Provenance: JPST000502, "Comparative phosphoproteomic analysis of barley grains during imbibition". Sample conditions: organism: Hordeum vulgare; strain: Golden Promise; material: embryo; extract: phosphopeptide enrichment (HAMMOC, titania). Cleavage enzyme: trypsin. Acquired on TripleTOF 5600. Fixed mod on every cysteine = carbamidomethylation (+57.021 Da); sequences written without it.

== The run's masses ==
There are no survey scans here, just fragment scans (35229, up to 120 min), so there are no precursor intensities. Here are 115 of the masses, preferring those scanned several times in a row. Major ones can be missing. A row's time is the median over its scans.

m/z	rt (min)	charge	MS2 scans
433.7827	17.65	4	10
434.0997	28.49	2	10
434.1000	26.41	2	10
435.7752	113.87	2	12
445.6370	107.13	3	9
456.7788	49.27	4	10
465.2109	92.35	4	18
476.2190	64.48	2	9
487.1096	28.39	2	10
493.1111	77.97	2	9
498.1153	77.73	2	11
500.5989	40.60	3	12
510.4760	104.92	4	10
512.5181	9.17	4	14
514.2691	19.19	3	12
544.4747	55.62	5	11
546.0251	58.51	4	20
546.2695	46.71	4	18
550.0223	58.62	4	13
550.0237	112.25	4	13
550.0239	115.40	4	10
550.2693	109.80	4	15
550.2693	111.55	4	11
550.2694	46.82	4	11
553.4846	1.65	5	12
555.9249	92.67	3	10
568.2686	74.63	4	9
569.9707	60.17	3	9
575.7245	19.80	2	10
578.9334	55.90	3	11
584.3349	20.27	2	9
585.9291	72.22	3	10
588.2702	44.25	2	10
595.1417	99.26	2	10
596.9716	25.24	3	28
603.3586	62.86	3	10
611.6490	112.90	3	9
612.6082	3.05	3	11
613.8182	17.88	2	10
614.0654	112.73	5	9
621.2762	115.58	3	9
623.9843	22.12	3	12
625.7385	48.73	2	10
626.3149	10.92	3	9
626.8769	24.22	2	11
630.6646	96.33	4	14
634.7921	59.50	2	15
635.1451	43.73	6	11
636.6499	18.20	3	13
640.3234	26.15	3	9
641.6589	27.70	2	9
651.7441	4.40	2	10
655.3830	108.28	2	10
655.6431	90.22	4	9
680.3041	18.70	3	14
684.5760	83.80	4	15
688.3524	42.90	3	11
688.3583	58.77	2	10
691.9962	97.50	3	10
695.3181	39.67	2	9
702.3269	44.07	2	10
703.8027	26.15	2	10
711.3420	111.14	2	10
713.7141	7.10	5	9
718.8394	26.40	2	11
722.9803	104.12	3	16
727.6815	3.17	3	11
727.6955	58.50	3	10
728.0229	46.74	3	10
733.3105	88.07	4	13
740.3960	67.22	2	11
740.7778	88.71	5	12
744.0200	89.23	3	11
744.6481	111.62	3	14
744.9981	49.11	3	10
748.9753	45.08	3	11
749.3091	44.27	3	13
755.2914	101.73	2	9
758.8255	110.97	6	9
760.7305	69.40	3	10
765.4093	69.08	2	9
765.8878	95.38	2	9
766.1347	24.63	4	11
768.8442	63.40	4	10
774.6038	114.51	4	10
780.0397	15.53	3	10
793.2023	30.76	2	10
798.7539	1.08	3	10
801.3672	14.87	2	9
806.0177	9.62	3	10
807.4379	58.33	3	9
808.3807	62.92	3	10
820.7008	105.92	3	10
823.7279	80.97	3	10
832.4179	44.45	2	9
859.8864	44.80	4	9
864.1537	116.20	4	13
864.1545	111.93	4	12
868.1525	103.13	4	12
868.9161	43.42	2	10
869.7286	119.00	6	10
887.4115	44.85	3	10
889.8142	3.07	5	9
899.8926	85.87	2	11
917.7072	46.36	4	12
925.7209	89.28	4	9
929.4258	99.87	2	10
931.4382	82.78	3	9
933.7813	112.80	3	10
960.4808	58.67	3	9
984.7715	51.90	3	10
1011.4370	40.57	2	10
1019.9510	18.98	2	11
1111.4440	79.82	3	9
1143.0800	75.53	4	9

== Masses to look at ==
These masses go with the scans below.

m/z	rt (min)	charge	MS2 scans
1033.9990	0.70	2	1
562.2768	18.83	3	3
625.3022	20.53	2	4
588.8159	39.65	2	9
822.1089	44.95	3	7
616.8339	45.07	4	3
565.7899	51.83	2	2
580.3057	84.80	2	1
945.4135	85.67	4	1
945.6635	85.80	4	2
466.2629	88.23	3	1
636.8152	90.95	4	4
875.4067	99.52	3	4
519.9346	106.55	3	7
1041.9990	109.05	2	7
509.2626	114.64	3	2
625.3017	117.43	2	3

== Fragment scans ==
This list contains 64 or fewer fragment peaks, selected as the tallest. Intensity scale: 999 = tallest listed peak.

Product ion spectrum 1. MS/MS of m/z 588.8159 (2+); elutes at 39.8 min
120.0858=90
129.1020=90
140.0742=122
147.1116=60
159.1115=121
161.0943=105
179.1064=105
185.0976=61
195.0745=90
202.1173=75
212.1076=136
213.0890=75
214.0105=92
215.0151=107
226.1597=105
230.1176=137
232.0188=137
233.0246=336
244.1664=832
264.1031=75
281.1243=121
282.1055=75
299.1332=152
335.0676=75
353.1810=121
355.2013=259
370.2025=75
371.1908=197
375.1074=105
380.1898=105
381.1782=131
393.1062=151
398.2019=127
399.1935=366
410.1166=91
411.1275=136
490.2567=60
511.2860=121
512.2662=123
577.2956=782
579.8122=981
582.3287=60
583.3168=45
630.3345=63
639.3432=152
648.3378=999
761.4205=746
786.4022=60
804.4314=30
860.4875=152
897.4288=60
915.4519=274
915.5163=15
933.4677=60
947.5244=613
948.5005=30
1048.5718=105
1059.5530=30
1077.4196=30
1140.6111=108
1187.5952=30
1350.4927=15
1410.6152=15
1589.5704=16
Fragment ions: {"147.1116": "y1", "244.1664": "y2", "577.2956": "y5", "648.3378": "y6", "761.4205": "y7", "860.4875": "y8", "947.5244": "y9", "1048.5718": "y10", "230.1176": "b2", "804.4314": "b8", "933.4677": "b9", "129.1020": "y1-H2O", "355.2013": "y3-H2O", "630.3345": "y6-H2O", "213.0890": "b2-NH3", "299.1332": "b3-H2O", "398.2019": "b4-H2O", "399.1935": "b4-NH3", "511.2860": "b5-H2O", "512.2662": "b5-NH3", "582.3287": "b6-H2O", "583.3168": "b6-NH3", "639.3432": "b7-H2O", "786.4022": "b8-H2O", "915.4519": "b9-H2O", "202.1173": "a2", "579.8122": "precursor-H2O 2+"}
Top hit: QTSVLAGFEPK [99%]

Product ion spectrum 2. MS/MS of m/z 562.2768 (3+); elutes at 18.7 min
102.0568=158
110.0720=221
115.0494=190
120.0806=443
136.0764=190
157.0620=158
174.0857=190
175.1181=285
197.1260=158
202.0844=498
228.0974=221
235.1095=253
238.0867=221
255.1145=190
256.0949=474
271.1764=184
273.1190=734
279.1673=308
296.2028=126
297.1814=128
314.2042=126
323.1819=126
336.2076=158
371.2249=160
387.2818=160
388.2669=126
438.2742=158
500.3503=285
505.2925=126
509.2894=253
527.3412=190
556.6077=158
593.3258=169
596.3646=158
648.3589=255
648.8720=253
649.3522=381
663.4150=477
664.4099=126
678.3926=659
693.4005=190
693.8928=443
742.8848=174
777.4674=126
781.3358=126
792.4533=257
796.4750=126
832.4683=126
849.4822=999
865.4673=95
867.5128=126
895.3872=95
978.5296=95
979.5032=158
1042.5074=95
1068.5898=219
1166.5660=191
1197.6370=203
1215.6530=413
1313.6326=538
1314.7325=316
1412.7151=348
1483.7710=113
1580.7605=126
Fragment ions: {"175.1181": "y1", "527.3412": "y4", "1166.5660": "y10", "1313.6326": "y11", "1412.7151": "y12", "202.0844": "b2", "273.1190": "b3", "596.3646": "y5-H3PO4", "796.4750": "y7-H3PO4", "867.5128": "y8-H3PO4", "1068.5898": "y10-H3PO4", "1215.6530": "y11-H3PO4", "1314.7325": "y12-H3PO4", "256.0949": "b3-NH3", "174.0857": "a2", "556.6077": "precursor-NH3 3+", "120.0806": "immonium F"}
Top hit: NSAVFSNALSS[Phospho]PVRR [90%]; or NSAVFSNALS[Phospho]SPVRR [10%]
The fragments leave the site open.

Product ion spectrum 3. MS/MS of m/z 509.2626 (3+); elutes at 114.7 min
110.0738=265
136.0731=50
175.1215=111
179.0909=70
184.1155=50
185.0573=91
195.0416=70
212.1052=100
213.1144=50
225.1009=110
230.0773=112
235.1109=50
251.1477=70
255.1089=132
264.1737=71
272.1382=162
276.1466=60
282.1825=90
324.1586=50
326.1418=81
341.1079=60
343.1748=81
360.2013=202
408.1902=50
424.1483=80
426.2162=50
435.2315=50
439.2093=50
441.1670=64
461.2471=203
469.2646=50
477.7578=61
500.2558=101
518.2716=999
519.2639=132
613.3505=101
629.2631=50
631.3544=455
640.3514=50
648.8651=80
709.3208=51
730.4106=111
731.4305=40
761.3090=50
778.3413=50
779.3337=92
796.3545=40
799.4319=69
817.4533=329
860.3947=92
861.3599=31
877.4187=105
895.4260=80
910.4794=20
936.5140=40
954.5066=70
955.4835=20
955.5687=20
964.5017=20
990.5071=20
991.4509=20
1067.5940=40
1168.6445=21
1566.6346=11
Fragment ions: {"175.1215": "y1", "360.2013": "y3", "461.2471": "y4", "518.2716": "y5", "631.3544": "y6", "730.4106": "y7", "817.4533": "y8", "954.5066": "y9", "477.7578": "y9 2+", "1067.5940": "y10", "1168.6445": "y11", "648.8651": "y12 2+", "230.0773": "b2", "709.3208": "b6", "796.3545": "b7", "895.4260": "b8", "272.1382": "y2-NH3", "343.1748": "y3-NH3", "500.2558": "y5-H2O", "613.3505": "y6-H2O", "799.4319": "y8-H2O", "936.5140": "y9-H2O", "640.3514": "y12-NH3 2+", "341.1079": "b3-NH3", "441.1670": "b4-H2O", "778.3413": "b7-H2O", "779.3337": "b7-NH3", "877.4187": "b8-H2O", "439.2093": "b8-H2O 2+", "990.5071": "b9-H2O", "110.0738": "immonium H"}
Top hit: DNQTIHSVLGTANR [99%]

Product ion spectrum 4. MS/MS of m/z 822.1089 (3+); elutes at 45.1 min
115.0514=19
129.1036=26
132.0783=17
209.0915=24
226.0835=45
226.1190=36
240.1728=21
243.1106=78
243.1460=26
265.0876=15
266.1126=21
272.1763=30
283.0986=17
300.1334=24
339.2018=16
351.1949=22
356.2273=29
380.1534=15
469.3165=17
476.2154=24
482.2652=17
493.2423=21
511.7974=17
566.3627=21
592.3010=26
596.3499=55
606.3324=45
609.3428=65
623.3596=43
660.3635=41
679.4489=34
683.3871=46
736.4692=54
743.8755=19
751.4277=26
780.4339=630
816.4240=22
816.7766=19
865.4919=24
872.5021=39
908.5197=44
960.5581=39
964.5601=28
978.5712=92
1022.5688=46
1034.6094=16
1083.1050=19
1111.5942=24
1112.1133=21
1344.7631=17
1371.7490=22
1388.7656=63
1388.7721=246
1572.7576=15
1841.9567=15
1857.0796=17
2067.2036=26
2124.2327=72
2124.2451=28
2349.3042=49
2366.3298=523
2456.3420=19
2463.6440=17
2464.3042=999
Fragment ions: {"272.1763": "y2", "596.3499": "y5", "683.3871": "y6", "780.4339": "y7", "908.5197": "y8", "1022.5688": "y9", "511.7974": "y9 2+", "743.8755": "y13 2+", "1841.9567": "y16", "1083.1050": "y19 2+", "1111.5942": "y20 2+", "243.1106": "b2", "300.1334": "b3", "623.3596": "b6", "865.4919": "b8", "978.5712": "b9", "482.2652": "y4-NH3", "1388.7656": "y13-H3PO4", "751.4277": "y14-H3PO4 2+", "872.5021": "y16-H3PO4 2+", "1857.0796": "y17-H3PO4", "2067.2036": "y19-H3PO4", "2124.2327": "y20-H3PO4", "226.0835": "b2-NH3", "283.0986": "b3-NH3", "380.1534": "b4-NH3", "493.2423": "b5-NH3", "606.3324": "b6-NH3", "960.5581": "b9-H2O", "1344.7631": "b13-H3PO4", "816.4240": "precursor-NH3 3+", "2464.3042": "precursor", "356.2273": "int(INK)", "469.3165": "int(LINK)", "679.4489": "int(PLINKI)"}
Top hit: NQGPLINKIPS[Phospho]SINKPSPINPR [60%]; or NQGPLINKIPSS[Phospho]INKPSPINPR [35%]
The fragments leave the site open.

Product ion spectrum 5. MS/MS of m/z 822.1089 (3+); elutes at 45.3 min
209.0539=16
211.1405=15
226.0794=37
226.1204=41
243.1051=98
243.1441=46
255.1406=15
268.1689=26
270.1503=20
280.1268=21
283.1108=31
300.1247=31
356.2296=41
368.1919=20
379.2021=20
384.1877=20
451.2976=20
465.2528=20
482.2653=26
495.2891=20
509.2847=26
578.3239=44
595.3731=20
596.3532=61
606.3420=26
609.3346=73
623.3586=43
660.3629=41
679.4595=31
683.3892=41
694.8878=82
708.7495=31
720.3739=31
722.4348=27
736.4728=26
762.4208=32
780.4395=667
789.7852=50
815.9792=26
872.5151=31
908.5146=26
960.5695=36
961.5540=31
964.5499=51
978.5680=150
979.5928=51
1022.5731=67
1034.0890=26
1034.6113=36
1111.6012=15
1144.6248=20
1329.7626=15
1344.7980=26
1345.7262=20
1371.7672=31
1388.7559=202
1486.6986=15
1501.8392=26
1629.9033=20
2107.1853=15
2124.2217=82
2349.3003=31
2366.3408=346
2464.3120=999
Fragment ions: {"596.3532": "y5", "683.3892": "y6", "780.4395": "y7", "908.5146": "y8", "1022.5731": "y9", "1111.6012": "y20 2+", "243.1051": "b2", "300.1247": "b3", "623.3586": "b6", "978.5680": "b9", "255.1406": "y2-NH3", "482.2653": "y4-NH3", "762.4208": "y7-H2O", "1388.7559": "y13-H3PO4", "694.8878": "y13-H3PO4 2+", "1501.8392": "y14-H3PO4", "1034.0890": "y19-H3PO4 2+", "2124.2217": "y20-H3PO4", "226.0794": "b2-NH3", "720.3739": "b7-NH3", "960.5695": "b9-H2O", "961.5540": "b9-NH3", "1144.6248": "b11-H3PO4", "2464.3120": "precursor", "243.1441": "int(NK)", "356.2296": "int(INK)"}
Top hit: NQGPLINKIPS[Phospho]SINKPSPINPR [55%]; or NQGPLINKIPSS[Phospho]INKPSPINPR [40%]
The fragments leave the site open.

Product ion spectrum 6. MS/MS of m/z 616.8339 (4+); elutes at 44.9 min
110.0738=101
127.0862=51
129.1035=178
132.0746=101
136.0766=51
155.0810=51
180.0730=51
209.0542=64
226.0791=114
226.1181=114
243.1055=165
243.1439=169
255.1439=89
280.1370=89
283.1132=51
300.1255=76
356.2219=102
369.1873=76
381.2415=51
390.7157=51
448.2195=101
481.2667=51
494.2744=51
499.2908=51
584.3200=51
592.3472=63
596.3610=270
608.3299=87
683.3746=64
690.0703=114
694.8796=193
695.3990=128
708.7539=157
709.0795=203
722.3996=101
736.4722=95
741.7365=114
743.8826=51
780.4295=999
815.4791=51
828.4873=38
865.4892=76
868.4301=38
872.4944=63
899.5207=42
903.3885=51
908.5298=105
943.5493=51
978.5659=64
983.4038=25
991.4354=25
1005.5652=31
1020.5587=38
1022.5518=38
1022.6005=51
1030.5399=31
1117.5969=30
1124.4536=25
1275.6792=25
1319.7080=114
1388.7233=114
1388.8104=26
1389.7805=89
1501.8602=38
Fragment ions: {"499.2908": "y4", "596.3610": "y5", "683.3746": "y6", "780.4295": "y7", "390.7157": "y7 2+", "908.5298": "y8", "1022.5518": "y9", "743.8826": "y13 2+", "722.3996": "y19 3+", "243.1055": "b2", "300.1255": "b3", "865.4892": "b8", "978.5659": "b9", "255.1439": "y2-NH3", "369.1873": "y3-NH3", "1005.5652": "y9-NH3", "694.8796": "y13-H3PO4 2+", "1501.8602": "y14-H3PO4", "815.4791": "y15-H3PO4 2+", "872.4944": "y16-H3PO4 2+", "226.0791": "b2-NH3", "481.2667": "b9-NH3 2+", "592.3472": "precursor-H3PO4 4+", "127.0862": "int(GP-CO)", "155.0810": "int(GP)", "243.1439": "int(NK)"}
Top hit: NQGPLINKIPS[Phospho]SINKPSPINPR [55%]; or NQGPLINKIPSS[Phospho]INKPSPINPR [45%]
The fragments leave the site open.

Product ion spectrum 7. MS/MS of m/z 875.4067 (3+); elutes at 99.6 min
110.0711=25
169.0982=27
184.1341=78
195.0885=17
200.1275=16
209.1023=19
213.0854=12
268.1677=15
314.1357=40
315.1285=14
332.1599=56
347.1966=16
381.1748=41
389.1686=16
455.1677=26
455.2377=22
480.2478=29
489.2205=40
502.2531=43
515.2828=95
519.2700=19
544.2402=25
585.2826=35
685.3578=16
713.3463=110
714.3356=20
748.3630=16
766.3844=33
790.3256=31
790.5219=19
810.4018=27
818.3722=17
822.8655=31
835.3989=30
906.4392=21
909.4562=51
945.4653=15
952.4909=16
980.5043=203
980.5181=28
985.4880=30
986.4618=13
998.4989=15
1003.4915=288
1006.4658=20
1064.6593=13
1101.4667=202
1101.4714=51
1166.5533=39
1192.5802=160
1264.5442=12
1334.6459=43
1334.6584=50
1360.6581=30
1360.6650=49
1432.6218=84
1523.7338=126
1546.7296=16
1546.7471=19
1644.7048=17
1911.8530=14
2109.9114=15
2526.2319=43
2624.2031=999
Fragment ions: {"347.1966": "y3", "515.2828": "y5", "766.3844": "y8", "1101.4714": "y11", "1264.5442": "y12", "1432.6218": "y14", "1644.7048": "y16", "822.8655": "y16 2+", "1911.8530": "y19", "195.0885": "b2", "389.1686": "b4", "585.2826": "b6", "713.3463": "b8", "810.4018": "b9", "909.4562": "b10", "455.2377": "b10 2+", "980.5043": "b11", "1192.5802": "b13", "1360.6650": "b15", "1523.7338": "b16", "2109.9114": "b22", "748.3630": "y8-H2O", "835.3989": "y9-H3PO4", "906.4392": "y10-H3PO4", "1003.4915": "y11-H3PO4", "502.2531": "y11-H3PO4 2+", "1166.5533": "y12-H3PO4", "1334.6459": "y14-H3PO4", "1546.7296": "y16-H3PO4", "314.1357": "b3-H2O", "1006.4658": "b22-H3PO4 2+", "2624.2031": "precursor", "169.0982": "int(AP)", "213.0854": "int(PD)", "268.1677": "int(APV)", "332.1599": "int(PAY)", "381.1748": "int(APDP)", "480.2478": "int(PVAPD)", "544.2402": "int(PDPAY)", "110.0711": "immonium H"}
Top hit: GHHGPVGAPVAPDPAYPAS[Phospho]GGHPAAEK [99%]

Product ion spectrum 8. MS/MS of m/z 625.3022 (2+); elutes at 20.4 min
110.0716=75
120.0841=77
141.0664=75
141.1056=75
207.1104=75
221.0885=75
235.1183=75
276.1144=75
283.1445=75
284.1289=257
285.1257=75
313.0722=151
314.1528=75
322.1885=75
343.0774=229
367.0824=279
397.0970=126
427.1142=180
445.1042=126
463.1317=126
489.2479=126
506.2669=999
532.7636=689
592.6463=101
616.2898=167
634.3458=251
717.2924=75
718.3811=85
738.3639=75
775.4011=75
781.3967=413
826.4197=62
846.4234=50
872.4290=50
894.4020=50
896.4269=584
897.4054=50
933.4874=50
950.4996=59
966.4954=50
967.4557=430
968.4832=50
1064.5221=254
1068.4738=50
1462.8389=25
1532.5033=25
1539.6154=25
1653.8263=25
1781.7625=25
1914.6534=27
Fragment ions: {"322.1885": "y2", "506.2669": "y4", "781.3967": "y6", "896.4269": "y7", "967.4557": "y8", "1064.5221": "y9", "532.7636": "y9 2+", "283.1445": "b4", "489.2479": "y4-NH3", "616.2898": "precursor-H2O 2+"}
Top hit: GGAPADFQPSFR [99%]

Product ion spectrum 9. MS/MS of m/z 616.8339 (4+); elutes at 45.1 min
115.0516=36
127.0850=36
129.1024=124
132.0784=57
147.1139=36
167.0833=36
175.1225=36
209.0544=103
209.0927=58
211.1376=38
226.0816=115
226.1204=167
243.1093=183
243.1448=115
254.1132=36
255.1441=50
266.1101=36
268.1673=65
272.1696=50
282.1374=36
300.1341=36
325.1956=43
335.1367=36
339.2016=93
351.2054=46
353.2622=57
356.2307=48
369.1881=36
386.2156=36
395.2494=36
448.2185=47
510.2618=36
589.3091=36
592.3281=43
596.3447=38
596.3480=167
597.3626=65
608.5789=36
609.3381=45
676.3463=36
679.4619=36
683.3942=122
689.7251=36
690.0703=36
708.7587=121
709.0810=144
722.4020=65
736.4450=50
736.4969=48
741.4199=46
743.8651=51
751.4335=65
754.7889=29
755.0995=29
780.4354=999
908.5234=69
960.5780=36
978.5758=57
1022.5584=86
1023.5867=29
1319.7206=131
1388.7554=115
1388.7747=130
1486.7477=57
Fragment ions: {"272.1696": "y2", "386.2156": "y3", "596.3480": "y5", "683.3942": "y6", "780.4354": "y7", "908.5234": "y8", "1022.5584": "y9", "1486.7477": "y13", "743.8651": "y13 2+", "722.4020": "y19 3+", "741.4199": "y20 3+", "243.1093": "b2", "300.1341": "b3", "510.2618": "b5", "978.5758": "b9", "255.1441": "y2-NH3", "369.1881": "y3-NH3", "1388.7554": "y13-H3PO4", "751.4335": "y14-H3PO4 2+", "226.0816": "b2-NH3", "960.5780": "b9-H2O", "592.3281": "precursor-H3PO4 4+", "243.1448": "int(NK)", "268.1673": "int(GPL)", "356.2307": "int(INK)"}
Top hit: NQGPLINKIPS[Phospho]SINKPSPINPR [50%]; or NQGPLINKIPSS[Phospho]INKPSPINPR [45%]
The fragments leave the site open.

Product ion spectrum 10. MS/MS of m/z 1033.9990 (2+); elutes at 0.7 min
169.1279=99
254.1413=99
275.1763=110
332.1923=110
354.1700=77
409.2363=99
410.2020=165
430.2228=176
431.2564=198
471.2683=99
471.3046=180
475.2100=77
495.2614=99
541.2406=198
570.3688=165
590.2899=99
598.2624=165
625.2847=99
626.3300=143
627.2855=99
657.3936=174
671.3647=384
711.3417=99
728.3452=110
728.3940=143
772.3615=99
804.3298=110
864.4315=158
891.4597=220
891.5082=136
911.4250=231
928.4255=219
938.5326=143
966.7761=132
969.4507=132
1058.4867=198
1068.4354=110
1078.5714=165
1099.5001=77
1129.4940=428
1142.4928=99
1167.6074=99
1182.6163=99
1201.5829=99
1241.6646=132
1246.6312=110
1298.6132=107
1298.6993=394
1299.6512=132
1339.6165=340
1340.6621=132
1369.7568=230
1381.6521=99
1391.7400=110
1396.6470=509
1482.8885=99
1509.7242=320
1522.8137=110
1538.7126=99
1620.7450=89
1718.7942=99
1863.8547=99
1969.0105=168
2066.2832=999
Fragment ions: {"332.1923": "y3", "431.2564": "y4", "891.4597": "y8", "1129.4940": "y10", "1339.6165": "y12", "1396.6470": "y13", "1509.7242": "y14", "671.3647": "b6", "1863.8547": "b17", "1241.6646": "y12-H3PO4", "1298.6993": "y13-H3PO4", "1620.7450": "y15-NH3", "541.2406": "b5-NH3", "711.3417": "b7-NH3", "1078.5714": "b11-H3PO4", "1718.7942": "b16-NH3"}
Top hit: MQGIQLGPIAS[Phospho]PESFVQGK [90%]

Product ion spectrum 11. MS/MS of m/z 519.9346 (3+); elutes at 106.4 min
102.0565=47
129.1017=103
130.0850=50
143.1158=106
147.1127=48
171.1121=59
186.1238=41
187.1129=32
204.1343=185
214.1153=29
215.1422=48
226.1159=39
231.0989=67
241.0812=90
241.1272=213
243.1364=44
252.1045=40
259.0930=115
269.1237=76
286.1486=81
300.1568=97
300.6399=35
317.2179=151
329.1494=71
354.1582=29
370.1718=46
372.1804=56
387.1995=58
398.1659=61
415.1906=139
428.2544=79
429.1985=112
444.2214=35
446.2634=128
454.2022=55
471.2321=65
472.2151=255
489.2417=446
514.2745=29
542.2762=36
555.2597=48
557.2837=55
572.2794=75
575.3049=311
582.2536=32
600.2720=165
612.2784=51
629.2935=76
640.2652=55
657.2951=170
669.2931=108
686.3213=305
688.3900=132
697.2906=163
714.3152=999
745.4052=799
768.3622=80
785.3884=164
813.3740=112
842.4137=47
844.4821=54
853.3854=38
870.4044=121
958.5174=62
Fragment ions: {"147.1127": "y1", "204.1343": "y2", "317.2179": "y3", "446.2634": "y4", "575.3049": "y5", "688.3900": "y6", "745.4052": "y7", "844.4821": "y8", "958.5174": "y10", "286.1486": "b2", "415.1906": "b3", "472.2151": "b4", "600.2720": "b5", "300.6399": "b5 2+", "657.2951": "b6", "329.1494": "b6 2+", "714.3152": "b7", "813.3740": "b8", "870.4044": "b9", "129.1017": "y1-H2O", "130.0850": "y1-NH3", "186.1238": "y2-H2O", "428.2544": "y4-H2O", "269.1237": "b2-NH3", "398.1659": "b3-NH3", "454.2022": "b4-H2O", "640.2652": "b6-NH3", "697.2906": "b7-NH3", "853.3854": "b9-NH3", "612.2784": "b12-H2O 2+", "387.1995": "a3", "444.2214": "a4", "572.2794": "a5", "686.3213": "a7", "785.3884": "a8", "842.4137": "a9", "143.1158": "int(GL-CO)", "171.1121": "int(GL)", "231.0989": "int(EE-CO)", "241.0812": "int(EE-H2O)", "259.0930": "int(EE)", "300.1568": "int(GLE)", "429.1985": "int(GLEE)"}
Top hit: REEGQGGVGLEEIGK [99%]

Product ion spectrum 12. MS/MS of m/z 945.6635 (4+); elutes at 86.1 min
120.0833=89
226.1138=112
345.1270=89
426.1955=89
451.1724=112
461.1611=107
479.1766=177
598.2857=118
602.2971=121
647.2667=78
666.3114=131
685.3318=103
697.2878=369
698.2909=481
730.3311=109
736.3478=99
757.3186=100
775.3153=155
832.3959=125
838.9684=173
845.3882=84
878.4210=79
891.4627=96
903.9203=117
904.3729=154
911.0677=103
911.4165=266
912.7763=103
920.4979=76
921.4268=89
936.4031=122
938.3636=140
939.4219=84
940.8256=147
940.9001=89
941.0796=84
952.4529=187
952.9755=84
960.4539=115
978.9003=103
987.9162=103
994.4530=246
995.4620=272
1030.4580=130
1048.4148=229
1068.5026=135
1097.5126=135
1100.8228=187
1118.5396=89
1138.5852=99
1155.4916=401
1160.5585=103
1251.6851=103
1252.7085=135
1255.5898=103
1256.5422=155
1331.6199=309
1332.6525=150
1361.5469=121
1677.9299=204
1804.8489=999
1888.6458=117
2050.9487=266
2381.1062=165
Fragment ions: {"685.3318": "y5", "832.3959": "y6", "960.4539": "y7", "1097.5126": "y8", "1331.6199": "y10", "666.3114": "y10 2+", "1804.8489": "y15", "602.2971": "y15 3+", "952.4529": "y16 2+", "2050.9487": "y17", "1160.5585": "y20 2+", "911.0677": "y23 3+", "1100.8228": "y30 3+", "479.1766": "b4", "647.2667": "b6", "775.3153": "b8", "904.3729": "b9", "1048.4148": "b11", "845.3882": "y14-H2O 2+", "461.1611": "b4-H2O", "757.3186": "b8-H2O", "1361.5469": "b14-H3PO4", "940.9001": "precursor-H2O 4+", "426.1955": "int(PAGAE)", "120.0833": "immonium F"}
Top hit: ESDFPAGAEGSPFS[Phospho]PTAM[Oxidation]VPYGGVPHHQFSPYYR at M+1 [70%]; or ESDFPAGAEGS[Phospho]PFSPTAM[Oxidation]VPYGGVPHHQFSPYYR at M+1 [15%]
The fragments leave the site open.

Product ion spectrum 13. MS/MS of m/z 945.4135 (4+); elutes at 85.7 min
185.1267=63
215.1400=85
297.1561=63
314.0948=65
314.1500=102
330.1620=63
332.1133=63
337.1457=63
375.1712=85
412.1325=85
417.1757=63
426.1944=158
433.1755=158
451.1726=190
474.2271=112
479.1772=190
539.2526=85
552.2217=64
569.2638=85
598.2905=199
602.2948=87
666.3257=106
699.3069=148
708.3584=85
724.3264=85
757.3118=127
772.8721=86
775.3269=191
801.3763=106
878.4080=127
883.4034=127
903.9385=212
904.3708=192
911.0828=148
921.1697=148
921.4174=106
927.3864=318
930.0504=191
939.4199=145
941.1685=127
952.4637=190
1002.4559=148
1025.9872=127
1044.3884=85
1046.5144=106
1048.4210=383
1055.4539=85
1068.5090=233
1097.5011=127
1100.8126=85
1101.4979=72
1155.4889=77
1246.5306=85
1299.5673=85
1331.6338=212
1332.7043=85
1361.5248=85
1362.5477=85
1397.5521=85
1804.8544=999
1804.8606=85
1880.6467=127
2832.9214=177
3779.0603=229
Fragment ions: {"598.2905": "y4", "1097.5011": "y8", "1331.6338": "y10", "666.3257": "y10 2+", "772.8721": "y13 2+", "1804.8544": "y15", "602.2948": "y15 3+", "952.4637": "y16 2+", "1025.9872": "y17 2+", "911.0828": "y23 3+", "1100.8126": "y30 3+", "332.1133": "b3", "479.1772": "b4", "775.3269": "b8", "904.3708": "b9", "1048.4210": "b11", "314.0948": "b3-H2O", "757.3118": "b8-H2O", "941.1685": "precursor-NH3 4+", "297.1561": "int(PAGA)"}
Top hit: ESDFPAGAEGSPFS[Phospho]PTAM[Oxidation]VPYGGVPHHQFSPYYR [60%]; or ESDFPAGAEGS[Phospho]PFSPTAM[Oxidation]VPYGGVPHHQFSPYYR [20%]; or ESDFPAGAEGSPFSPT[Phospho]AM[Oxidation]VPYGGVPHHQFSPYYR [10%]
The fragments leave the site open.

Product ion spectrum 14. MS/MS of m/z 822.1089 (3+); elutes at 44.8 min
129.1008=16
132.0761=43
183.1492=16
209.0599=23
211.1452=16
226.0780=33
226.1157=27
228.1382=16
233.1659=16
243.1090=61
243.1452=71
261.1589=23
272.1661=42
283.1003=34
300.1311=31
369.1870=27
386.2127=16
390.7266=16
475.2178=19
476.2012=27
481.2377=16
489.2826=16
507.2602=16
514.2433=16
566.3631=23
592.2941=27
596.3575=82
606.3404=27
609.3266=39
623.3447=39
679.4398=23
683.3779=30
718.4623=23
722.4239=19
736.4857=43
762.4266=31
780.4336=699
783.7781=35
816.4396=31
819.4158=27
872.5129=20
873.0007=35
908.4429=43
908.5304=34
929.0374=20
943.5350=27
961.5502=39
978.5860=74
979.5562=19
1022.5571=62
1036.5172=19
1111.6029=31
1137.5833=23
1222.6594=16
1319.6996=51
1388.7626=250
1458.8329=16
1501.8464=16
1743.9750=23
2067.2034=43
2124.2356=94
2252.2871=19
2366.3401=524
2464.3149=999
Fragment ions: {"386.2127": "y3", "596.3575": "y5", "683.3779": "y6", "780.4336": "y7", "390.7266": "y7 2+", "908.5304": "y8", "1022.5571": "y9", "1111.6029": "y20 2+", "243.1090": "b2", "300.1311": "b3", "623.3447": "b6", "978.5860": "b9", "369.1870": "y3-NH3", "762.4266": "y7-H2O", "1388.7626": "y13-H3PO4", "1501.8464": "y14-H3PO4", "1743.9750": "y16-H3PO4", "872.5129": "y16-H3PO4 2+", "929.0374": "y17-H3PO4 2+", "2067.2034": "y19-H3PO4", "2124.2356": "y20-H3PO4", "2252.2871": "y21-H3PO4", "226.0780": "b2-NH3", "283.1003": "b3-NH3", "961.5502": "b9-NH3", "1458.8329": "b14-H3PO4", "816.4396": "precursor-NH3 3+", "2464.3149": "precursor", "183.1492": "int(PL-CO)", "211.1452": "int(PL)", "243.1452": "int(NK)", "566.3631": "int(PLINK)"}
Top hit: NQGPLINKIPS[Phospho]SINKPSPINPR [50%]; or NQGPLINKIPSS[Phospho]INKPSPINPR [45%]
The fragments leave the site open.

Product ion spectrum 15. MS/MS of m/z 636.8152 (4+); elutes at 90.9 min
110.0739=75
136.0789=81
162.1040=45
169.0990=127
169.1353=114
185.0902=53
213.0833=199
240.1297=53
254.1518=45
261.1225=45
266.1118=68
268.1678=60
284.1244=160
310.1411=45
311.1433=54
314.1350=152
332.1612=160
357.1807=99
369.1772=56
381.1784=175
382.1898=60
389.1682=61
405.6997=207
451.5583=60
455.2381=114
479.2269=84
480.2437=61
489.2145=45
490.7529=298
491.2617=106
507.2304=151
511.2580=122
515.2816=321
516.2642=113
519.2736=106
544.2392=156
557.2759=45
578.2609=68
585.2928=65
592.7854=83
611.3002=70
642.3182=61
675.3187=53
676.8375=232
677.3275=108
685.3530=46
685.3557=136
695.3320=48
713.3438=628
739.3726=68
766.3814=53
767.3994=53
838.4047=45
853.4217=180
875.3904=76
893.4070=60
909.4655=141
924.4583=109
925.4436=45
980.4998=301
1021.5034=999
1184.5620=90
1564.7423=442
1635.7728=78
Relative to scan 7, the neutral mass is about 79.97 Da lighter. The peaks in common include scan 7's b4, b6, b8, b10, b10 2+, b11, y5 and y8. Moved by the same mass: that scan's y11 to 1021.5034, y12 to 1184.5620, y16 to 1564.7423.
Fragment ions: {"515.2816": "y5", "766.3814": "y8", "853.4217": "y9", "924.4583": "y10", "1021.5034": "y11", "511.2580": "y11 2+", "1184.5620": "y12", "592.7854": "y12 2+", "676.8375": "y14 2+", "451.5583": "y14 3+", "1564.7423": "y16", "1635.7728": "y17", "611.3002": "y19 3+", "389.1682": "b4", "585.2928": "b6", "642.3182": "b7", "713.3438": "b8", "357.1807": "b8 2+", "405.6997": "b9 2+", "909.4655": "b10", "455.2381": "b10 2+", "980.4998": "b11", "490.7529": "b11 2+", "677.3275": "b22 3+", "314.1350": "b3-H2O", "695.3320": "b8-H2O", "685.3530": "a8", "169.0990": "int(AP)", "254.1518": "int(GPV)", "261.1225": "int(YP)", "268.1678": "int(APV)", "284.1244": "int(APD)", "310.1411": "int(PDP)", "332.1612": "int(PAY)", "369.1772": "int(PAAE)", "381.1784": "int(APDP)", "480.2437": "int(PVAPD)", "507.2304": "int(PASGGH)", "544.2392": "int(PDPAY)", "110.0739": "immonium H"}
Top hit: GHHGPVGAPVAPDPAYPASGGHPAAEK [98%]

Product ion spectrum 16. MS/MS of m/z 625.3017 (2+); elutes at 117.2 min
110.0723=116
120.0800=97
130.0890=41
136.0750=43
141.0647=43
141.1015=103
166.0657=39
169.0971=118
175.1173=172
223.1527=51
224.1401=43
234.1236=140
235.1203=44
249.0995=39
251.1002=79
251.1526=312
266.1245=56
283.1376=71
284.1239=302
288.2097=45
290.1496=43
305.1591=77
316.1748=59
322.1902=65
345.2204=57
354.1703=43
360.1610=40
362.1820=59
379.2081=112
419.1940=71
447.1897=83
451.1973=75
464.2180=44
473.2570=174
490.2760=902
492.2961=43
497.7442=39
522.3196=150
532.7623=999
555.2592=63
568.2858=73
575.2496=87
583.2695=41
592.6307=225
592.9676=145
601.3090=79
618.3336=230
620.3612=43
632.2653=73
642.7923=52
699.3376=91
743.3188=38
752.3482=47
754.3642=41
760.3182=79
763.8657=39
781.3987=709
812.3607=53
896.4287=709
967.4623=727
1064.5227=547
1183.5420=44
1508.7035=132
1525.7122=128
The same precursor as scan 8, but 97 min later. Recurring here: that scan's b4, y2, y6, y7, y8, y9 and y9 2+.
Fragment ions: {"175.1173": "y1", "322.1902": "y2", "781.3987": "y6", "896.4287": "y7", "967.4623": "y8", "1064.5227": "y9", "532.7623": "y9 2+", "568.2858": "y10 2+", "283.1376": "b4", "354.1703": "b5", "305.1591": "y2-NH3", "451.1973": "b6-H2O", "141.1015": "int(AP-CO)", "169.0971": "int(AP)", "284.1239": "int(PAD)", "120.0800": "immonium F"}
Top hit: GGAPADFQPSFR [99%]

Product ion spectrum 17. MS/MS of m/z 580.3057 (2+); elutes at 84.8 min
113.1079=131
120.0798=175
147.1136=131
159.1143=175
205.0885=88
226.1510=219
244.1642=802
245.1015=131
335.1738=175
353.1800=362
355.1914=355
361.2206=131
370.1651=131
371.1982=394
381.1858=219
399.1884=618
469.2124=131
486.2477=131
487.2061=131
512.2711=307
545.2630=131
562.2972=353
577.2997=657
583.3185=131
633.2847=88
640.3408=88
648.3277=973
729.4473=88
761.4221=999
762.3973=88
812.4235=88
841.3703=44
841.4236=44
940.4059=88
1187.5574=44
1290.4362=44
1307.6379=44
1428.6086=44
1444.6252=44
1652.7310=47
Against scan 1, this peptide measures about 17.02 Da lighter. Shared peaks include that scan's y1, y2, y5, y6 and y7.
Fragment ions: {"147.1136": "y1", "244.1642": "y2", "577.2997": "y5", "648.3277": "y6", "761.4221": "y7", "399.1884": "b4", "512.2711": "b5", "583.3185": "b6", "640.3408": "b7", "355.1914": "y3-H2O", "120.0798": "immonium F"}
Top hit: [Gln->pyro-Glu]-QTSVLAGFEPK [99%]

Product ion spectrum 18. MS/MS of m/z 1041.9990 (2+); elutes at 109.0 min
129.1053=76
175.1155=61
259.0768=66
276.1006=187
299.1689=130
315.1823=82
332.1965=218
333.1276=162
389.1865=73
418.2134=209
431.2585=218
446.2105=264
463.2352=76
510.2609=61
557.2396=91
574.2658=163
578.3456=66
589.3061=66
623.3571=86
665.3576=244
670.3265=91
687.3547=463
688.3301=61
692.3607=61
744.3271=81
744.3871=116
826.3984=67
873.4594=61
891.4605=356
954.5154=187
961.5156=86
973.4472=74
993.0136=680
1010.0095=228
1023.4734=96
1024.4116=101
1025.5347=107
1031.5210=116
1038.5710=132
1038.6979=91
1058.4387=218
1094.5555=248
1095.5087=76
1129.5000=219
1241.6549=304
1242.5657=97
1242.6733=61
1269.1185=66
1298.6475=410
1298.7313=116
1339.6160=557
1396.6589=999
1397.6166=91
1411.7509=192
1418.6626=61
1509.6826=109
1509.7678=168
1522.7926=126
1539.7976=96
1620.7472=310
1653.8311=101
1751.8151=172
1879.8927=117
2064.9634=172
Compared with scan 10, this peptide measures about 16.00 Da heavier. Recurring here: that scan's y3, y4, y8, y10, y12 and y13. Shifted by that mass: scan 10's b6 to 687.3547, b17 to 1879.8927.
Fragment ions: {"332.1965": "y3", "431.2585": "y4", "665.3576": "y6", "891.4605": "y8", "1058.4387": "y9", "1129.5000": "y10", "1242.5657": "y11", "1339.6160": "y12", "670.3265": "y12 2+", "1396.6589": "y13", "1509.7678": "y14", "276.1006": "b2", "333.1276": "b3", "446.2105": "b4", "574.2658": "b5", "687.3547": "b6", "744.3871": "b7", "954.5154": "b9", "1025.5347": "b10", "1418.6626": "b13", "1751.8151": "b16", "1879.8927": "b17", "873.4594": "y8-H2O", "1031.5210": "y10-H3PO4", "1241.6549": "y12-H3PO4", "1411.7509": "y14-H3PO4", "1539.7976": "y15-H3PO4", "1620.7472": "y15-NH3", "259.0768": "b2-NH3", "557.2396": "b5-NH3", "623.3571": "b6-CH4SO", "1094.5555": "b11-H3PO4", "1653.8311": "b16-H3PO4", "418.2134": "a4", "993.0136": "precursor-H3PO4 2+", "1010.0095": "precursor-CH4SO 2+", "688.3301": "int(PESFVQ)"}
Top hit: M[Oxidation]QGIQLGPIAS[Phospho]PESFVQGK [99%]

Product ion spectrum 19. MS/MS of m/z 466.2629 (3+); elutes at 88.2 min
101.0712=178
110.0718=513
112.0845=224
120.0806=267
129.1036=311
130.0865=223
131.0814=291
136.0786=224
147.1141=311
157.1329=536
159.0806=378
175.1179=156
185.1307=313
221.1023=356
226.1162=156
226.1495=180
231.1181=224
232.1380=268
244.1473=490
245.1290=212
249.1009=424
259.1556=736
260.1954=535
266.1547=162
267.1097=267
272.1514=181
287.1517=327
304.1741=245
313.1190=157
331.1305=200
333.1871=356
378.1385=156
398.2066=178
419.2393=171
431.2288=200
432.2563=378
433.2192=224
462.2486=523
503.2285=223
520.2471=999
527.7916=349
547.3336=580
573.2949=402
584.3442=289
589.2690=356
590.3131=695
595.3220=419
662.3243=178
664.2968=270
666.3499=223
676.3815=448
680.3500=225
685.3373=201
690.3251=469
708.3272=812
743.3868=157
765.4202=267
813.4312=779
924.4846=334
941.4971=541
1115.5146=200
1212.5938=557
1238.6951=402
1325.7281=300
Fragment ions: {"147.1141": "y1", "547.3336": "y4", "676.3815": "y5", "813.4312": "y6", "941.4971": "y7", "527.7916": "y8 2+", "1238.6951": "y10", "1325.7281": "y11", "584.3442": "b6", "129.1036": "y1-H2O", "130.0865": "y1-NH3", "924.4846": "y7-NH3", "462.2486": "y7-H2O 2+", "131.0814": "a2", "433.2192": "int(EFR)", "101.0712": "immonium Q", "110.0718": "immonium H", "120.0806": "immonium F"}
Top hit: ASALIQHEFRPK [99%]

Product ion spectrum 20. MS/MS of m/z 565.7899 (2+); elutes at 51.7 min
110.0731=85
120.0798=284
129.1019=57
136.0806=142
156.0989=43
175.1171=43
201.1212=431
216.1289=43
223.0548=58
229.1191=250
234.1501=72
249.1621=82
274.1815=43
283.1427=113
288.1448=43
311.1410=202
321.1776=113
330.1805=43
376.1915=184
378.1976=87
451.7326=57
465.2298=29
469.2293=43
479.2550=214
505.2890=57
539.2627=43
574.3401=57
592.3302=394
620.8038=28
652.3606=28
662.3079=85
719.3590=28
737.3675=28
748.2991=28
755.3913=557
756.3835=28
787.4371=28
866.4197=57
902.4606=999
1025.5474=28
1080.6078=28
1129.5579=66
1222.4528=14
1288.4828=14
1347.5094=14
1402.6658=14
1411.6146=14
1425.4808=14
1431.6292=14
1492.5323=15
Fragment ions: {"321.1776": "y3", "378.1976": "y4", "479.2550": "y5", "592.3302": "y6", "755.3913": "y7", "902.4606": "y8", "451.7326": "y8 2+", "229.1191": "b2", "376.1915": "b3", "129.1019": "y1-H2O", "201.1212": "a2", "283.1427": "int(FY-CO)", "311.1410": "int(FY)", "120.0798": "immonium F"}
Top hit: DIFYLTGSSK [65%]; or DIFYITGSSK [35%]
The sequence fits with Ile and with Leu.

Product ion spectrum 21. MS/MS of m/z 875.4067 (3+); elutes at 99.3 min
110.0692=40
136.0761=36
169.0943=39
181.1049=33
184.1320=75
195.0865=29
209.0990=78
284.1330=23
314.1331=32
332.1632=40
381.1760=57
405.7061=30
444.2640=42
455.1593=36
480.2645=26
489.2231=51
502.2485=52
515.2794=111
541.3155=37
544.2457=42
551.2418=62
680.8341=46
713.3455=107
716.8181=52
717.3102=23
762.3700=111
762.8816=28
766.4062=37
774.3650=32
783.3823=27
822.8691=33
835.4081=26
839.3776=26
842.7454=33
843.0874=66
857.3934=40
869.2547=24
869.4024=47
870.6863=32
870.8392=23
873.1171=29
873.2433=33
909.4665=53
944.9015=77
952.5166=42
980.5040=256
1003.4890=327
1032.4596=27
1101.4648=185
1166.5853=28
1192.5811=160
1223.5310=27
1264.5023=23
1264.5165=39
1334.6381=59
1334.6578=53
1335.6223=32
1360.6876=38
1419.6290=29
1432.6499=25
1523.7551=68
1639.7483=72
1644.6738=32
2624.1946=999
The same precursor as scan 7 and at about the same time. The peaks in common include that scan's b15, b16, y5, y11, y12, y14, y16 and y16 2+.
Fragment ions: {"515.2794": "y5", "1101.4648": "y11", "551.2418": "y11 2+", "1264.5165": "y12", "1432.6499": "y14", "716.8181": "y14 2+", "1644.6738": "y16", "822.8691": "y16 2+", "195.0865": "b2", "713.3455": "b8", "405.7061": "b9 2+", "909.4665": "b10", "980.5040": "b11", "1192.5811": "b13", "1360.6876": "b15", "680.8341": "b15 2+", "1523.7551": "b16", "762.3700": "b16 2+", "835.4081": "y9-H3PO4", "1003.4890": "y11-H3PO4", "502.2485": "y11-H3PO4 2+", "1334.6578": "y14-H3PO4", "1166.5853": "y25-H3PO4 2+", "314.1331": "b3-H2O", "842.7454": "precursor-H3PO4 3+", "869.4024": "precursor-H2O 3+", "2624.1946": "precursor", "381.1760": "int(APDP)", "110.0692": "immonium H", "136.0761": "immonium Y", "843.0874": "precursor-H3PO4 3+ isotope"}
Top hit: GHHGPVGAPVAPDPAYPAS[Phospho]GGHPAAEK [90%]

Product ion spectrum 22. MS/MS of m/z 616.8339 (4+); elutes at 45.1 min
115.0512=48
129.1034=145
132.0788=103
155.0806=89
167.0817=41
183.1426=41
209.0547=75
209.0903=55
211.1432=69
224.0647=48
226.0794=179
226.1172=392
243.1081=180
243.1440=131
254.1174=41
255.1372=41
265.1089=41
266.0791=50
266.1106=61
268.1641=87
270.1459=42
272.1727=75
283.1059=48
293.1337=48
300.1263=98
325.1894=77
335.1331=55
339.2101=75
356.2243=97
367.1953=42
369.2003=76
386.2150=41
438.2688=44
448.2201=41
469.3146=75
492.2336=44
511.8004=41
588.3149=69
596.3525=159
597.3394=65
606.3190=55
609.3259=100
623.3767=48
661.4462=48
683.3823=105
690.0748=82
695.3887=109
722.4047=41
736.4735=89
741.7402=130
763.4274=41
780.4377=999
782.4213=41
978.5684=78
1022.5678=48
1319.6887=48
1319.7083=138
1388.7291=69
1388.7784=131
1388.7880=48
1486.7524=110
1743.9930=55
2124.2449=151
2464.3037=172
Fragment ions: {"272.1727": "y2", "386.2150": "y3", "596.3525": "y5", "683.3823": "y6", "780.4377": "y7", "1022.5678": "y9", "511.8004": "y9 2+", "1486.7524": "y13", "722.4047": "y19 3+", "243.1081": "b2", "300.1263": "b3", "978.5684": "b9", "1388.7784": "y13-H3PO4", "1743.9930": "y16-H3PO4", "2124.2449": "y20-H3PO4", "226.0794": "b2-NH3", "283.1059": "b3-NH3", "606.3190": "b6-NH3", "2464.3037": "precursor", "155.0806": "int(GP)", "211.1432": "int(PL)", "243.1440": "int(NK)", "268.1641": "int(GPL)", "325.1894": "int(PIN)", "438.2688": "int(PLIN)", "469.3146": "int(LINK)"}
Top hit: NQGPLINKIPS[Phospho]SINKPSPINPR [55%]; or NQGPLINKIPSS[Phospho]INKPSPINPR [35%]
The fragments leave the site open.

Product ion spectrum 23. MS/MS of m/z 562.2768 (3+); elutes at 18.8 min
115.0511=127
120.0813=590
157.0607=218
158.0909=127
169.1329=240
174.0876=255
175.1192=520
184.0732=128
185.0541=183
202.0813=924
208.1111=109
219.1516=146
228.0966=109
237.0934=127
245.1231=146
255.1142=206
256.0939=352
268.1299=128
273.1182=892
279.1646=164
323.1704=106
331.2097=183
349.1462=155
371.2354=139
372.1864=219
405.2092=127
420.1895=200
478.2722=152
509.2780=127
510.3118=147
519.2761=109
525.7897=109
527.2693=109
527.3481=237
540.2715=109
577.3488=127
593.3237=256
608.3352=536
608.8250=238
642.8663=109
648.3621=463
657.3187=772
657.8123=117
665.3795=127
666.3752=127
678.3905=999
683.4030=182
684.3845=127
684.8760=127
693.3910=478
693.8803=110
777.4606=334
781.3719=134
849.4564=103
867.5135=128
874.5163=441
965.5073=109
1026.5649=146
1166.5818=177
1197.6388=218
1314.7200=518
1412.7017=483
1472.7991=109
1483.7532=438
The same precursor as scan 2 and at about the same time. The peaks in common include that scan's b2, b3, y1, y4, y10 and y12.
Fragment ions: {"175.1192": "y1", "527.3481": "y4", "781.3719": "y6", "965.5073": "y8", "540.2715": "y9 2+", "1166.5818": "y10", "657.3187": "y11 2+", "1412.7017": "y12", "1483.7532": "y13", "202.0813": "b2", "273.1182": "b3", "372.1864": "b4", "158.0909": "y1-NH3", "510.3118": "y4-NH3", "683.4030": "y6-H3PO4", "867.5135": "y8-H3PO4", "608.3352": "y11-H3PO4 2+", "1314.7200": "y12-H3PO4", "693.3910": "y13-H3PO4 2+", "1472.7991": "y14-H3PO4", "184.0732": "b2-H2O", "185.0541": "b2-NH3", "256.0939": "b3-NH3", "174.0876": "a2", "245.1231": "a3", "420.1895": "int(FSNA)", "120.0813": "immonium F"}
Top hit: NSAVFSNALSS[Phospho]PVRR [85%]; or NSAVFSNALS[Phospho]SPVRR [15%]
The fragments leave the site open.

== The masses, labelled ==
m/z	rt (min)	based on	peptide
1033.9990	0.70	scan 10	MQGIQLGPIAS[Phospho]PESFVQGK
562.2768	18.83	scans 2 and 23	NSAVFSNALSS[Phospho]PVRR (site uncertain)
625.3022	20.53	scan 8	GGAPADFQPSFR
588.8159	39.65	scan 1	QTSVLAGFEPK
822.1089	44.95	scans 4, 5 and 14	NQGPLINKIPS[Phospho]SINKPSPINPR (site uncertain)
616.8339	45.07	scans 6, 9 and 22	NQGPLINKIPS[Phospho]SINKPSPINPR (site uncertain)
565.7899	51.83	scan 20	DIFYLTGSSK (I or L uncertain)
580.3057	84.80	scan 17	[Gln->pyro-Glu]-QTSVLAGFEPK
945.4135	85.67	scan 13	ESDFPAGAEGSPFS[Phospho]PTAM[Oxidation]VPYGGVPHHQFSPYYR (site uncertain)
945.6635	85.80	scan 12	ESDFPAGAEGSPFS[Phospho]PTAM[Oxidation]VPYGGVPHHQFSPYYR at M+1 (site uncertain)
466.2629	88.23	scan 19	ASALIQHEFRPK
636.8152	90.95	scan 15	GHHGPVGAPVAPDPAYPASGGHPAAEK
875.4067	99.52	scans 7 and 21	GHHGPVGAPVAPDPAYPAS[Phospho]GGHPAAEK
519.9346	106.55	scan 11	REEGQGGVGLEEIGK
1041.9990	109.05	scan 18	M[Oxidation]QGIQLGPIAS[Phospho]PESFVQGK
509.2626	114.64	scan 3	DNQTIHSVLGTANR
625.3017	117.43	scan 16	GGAPADFQPSFR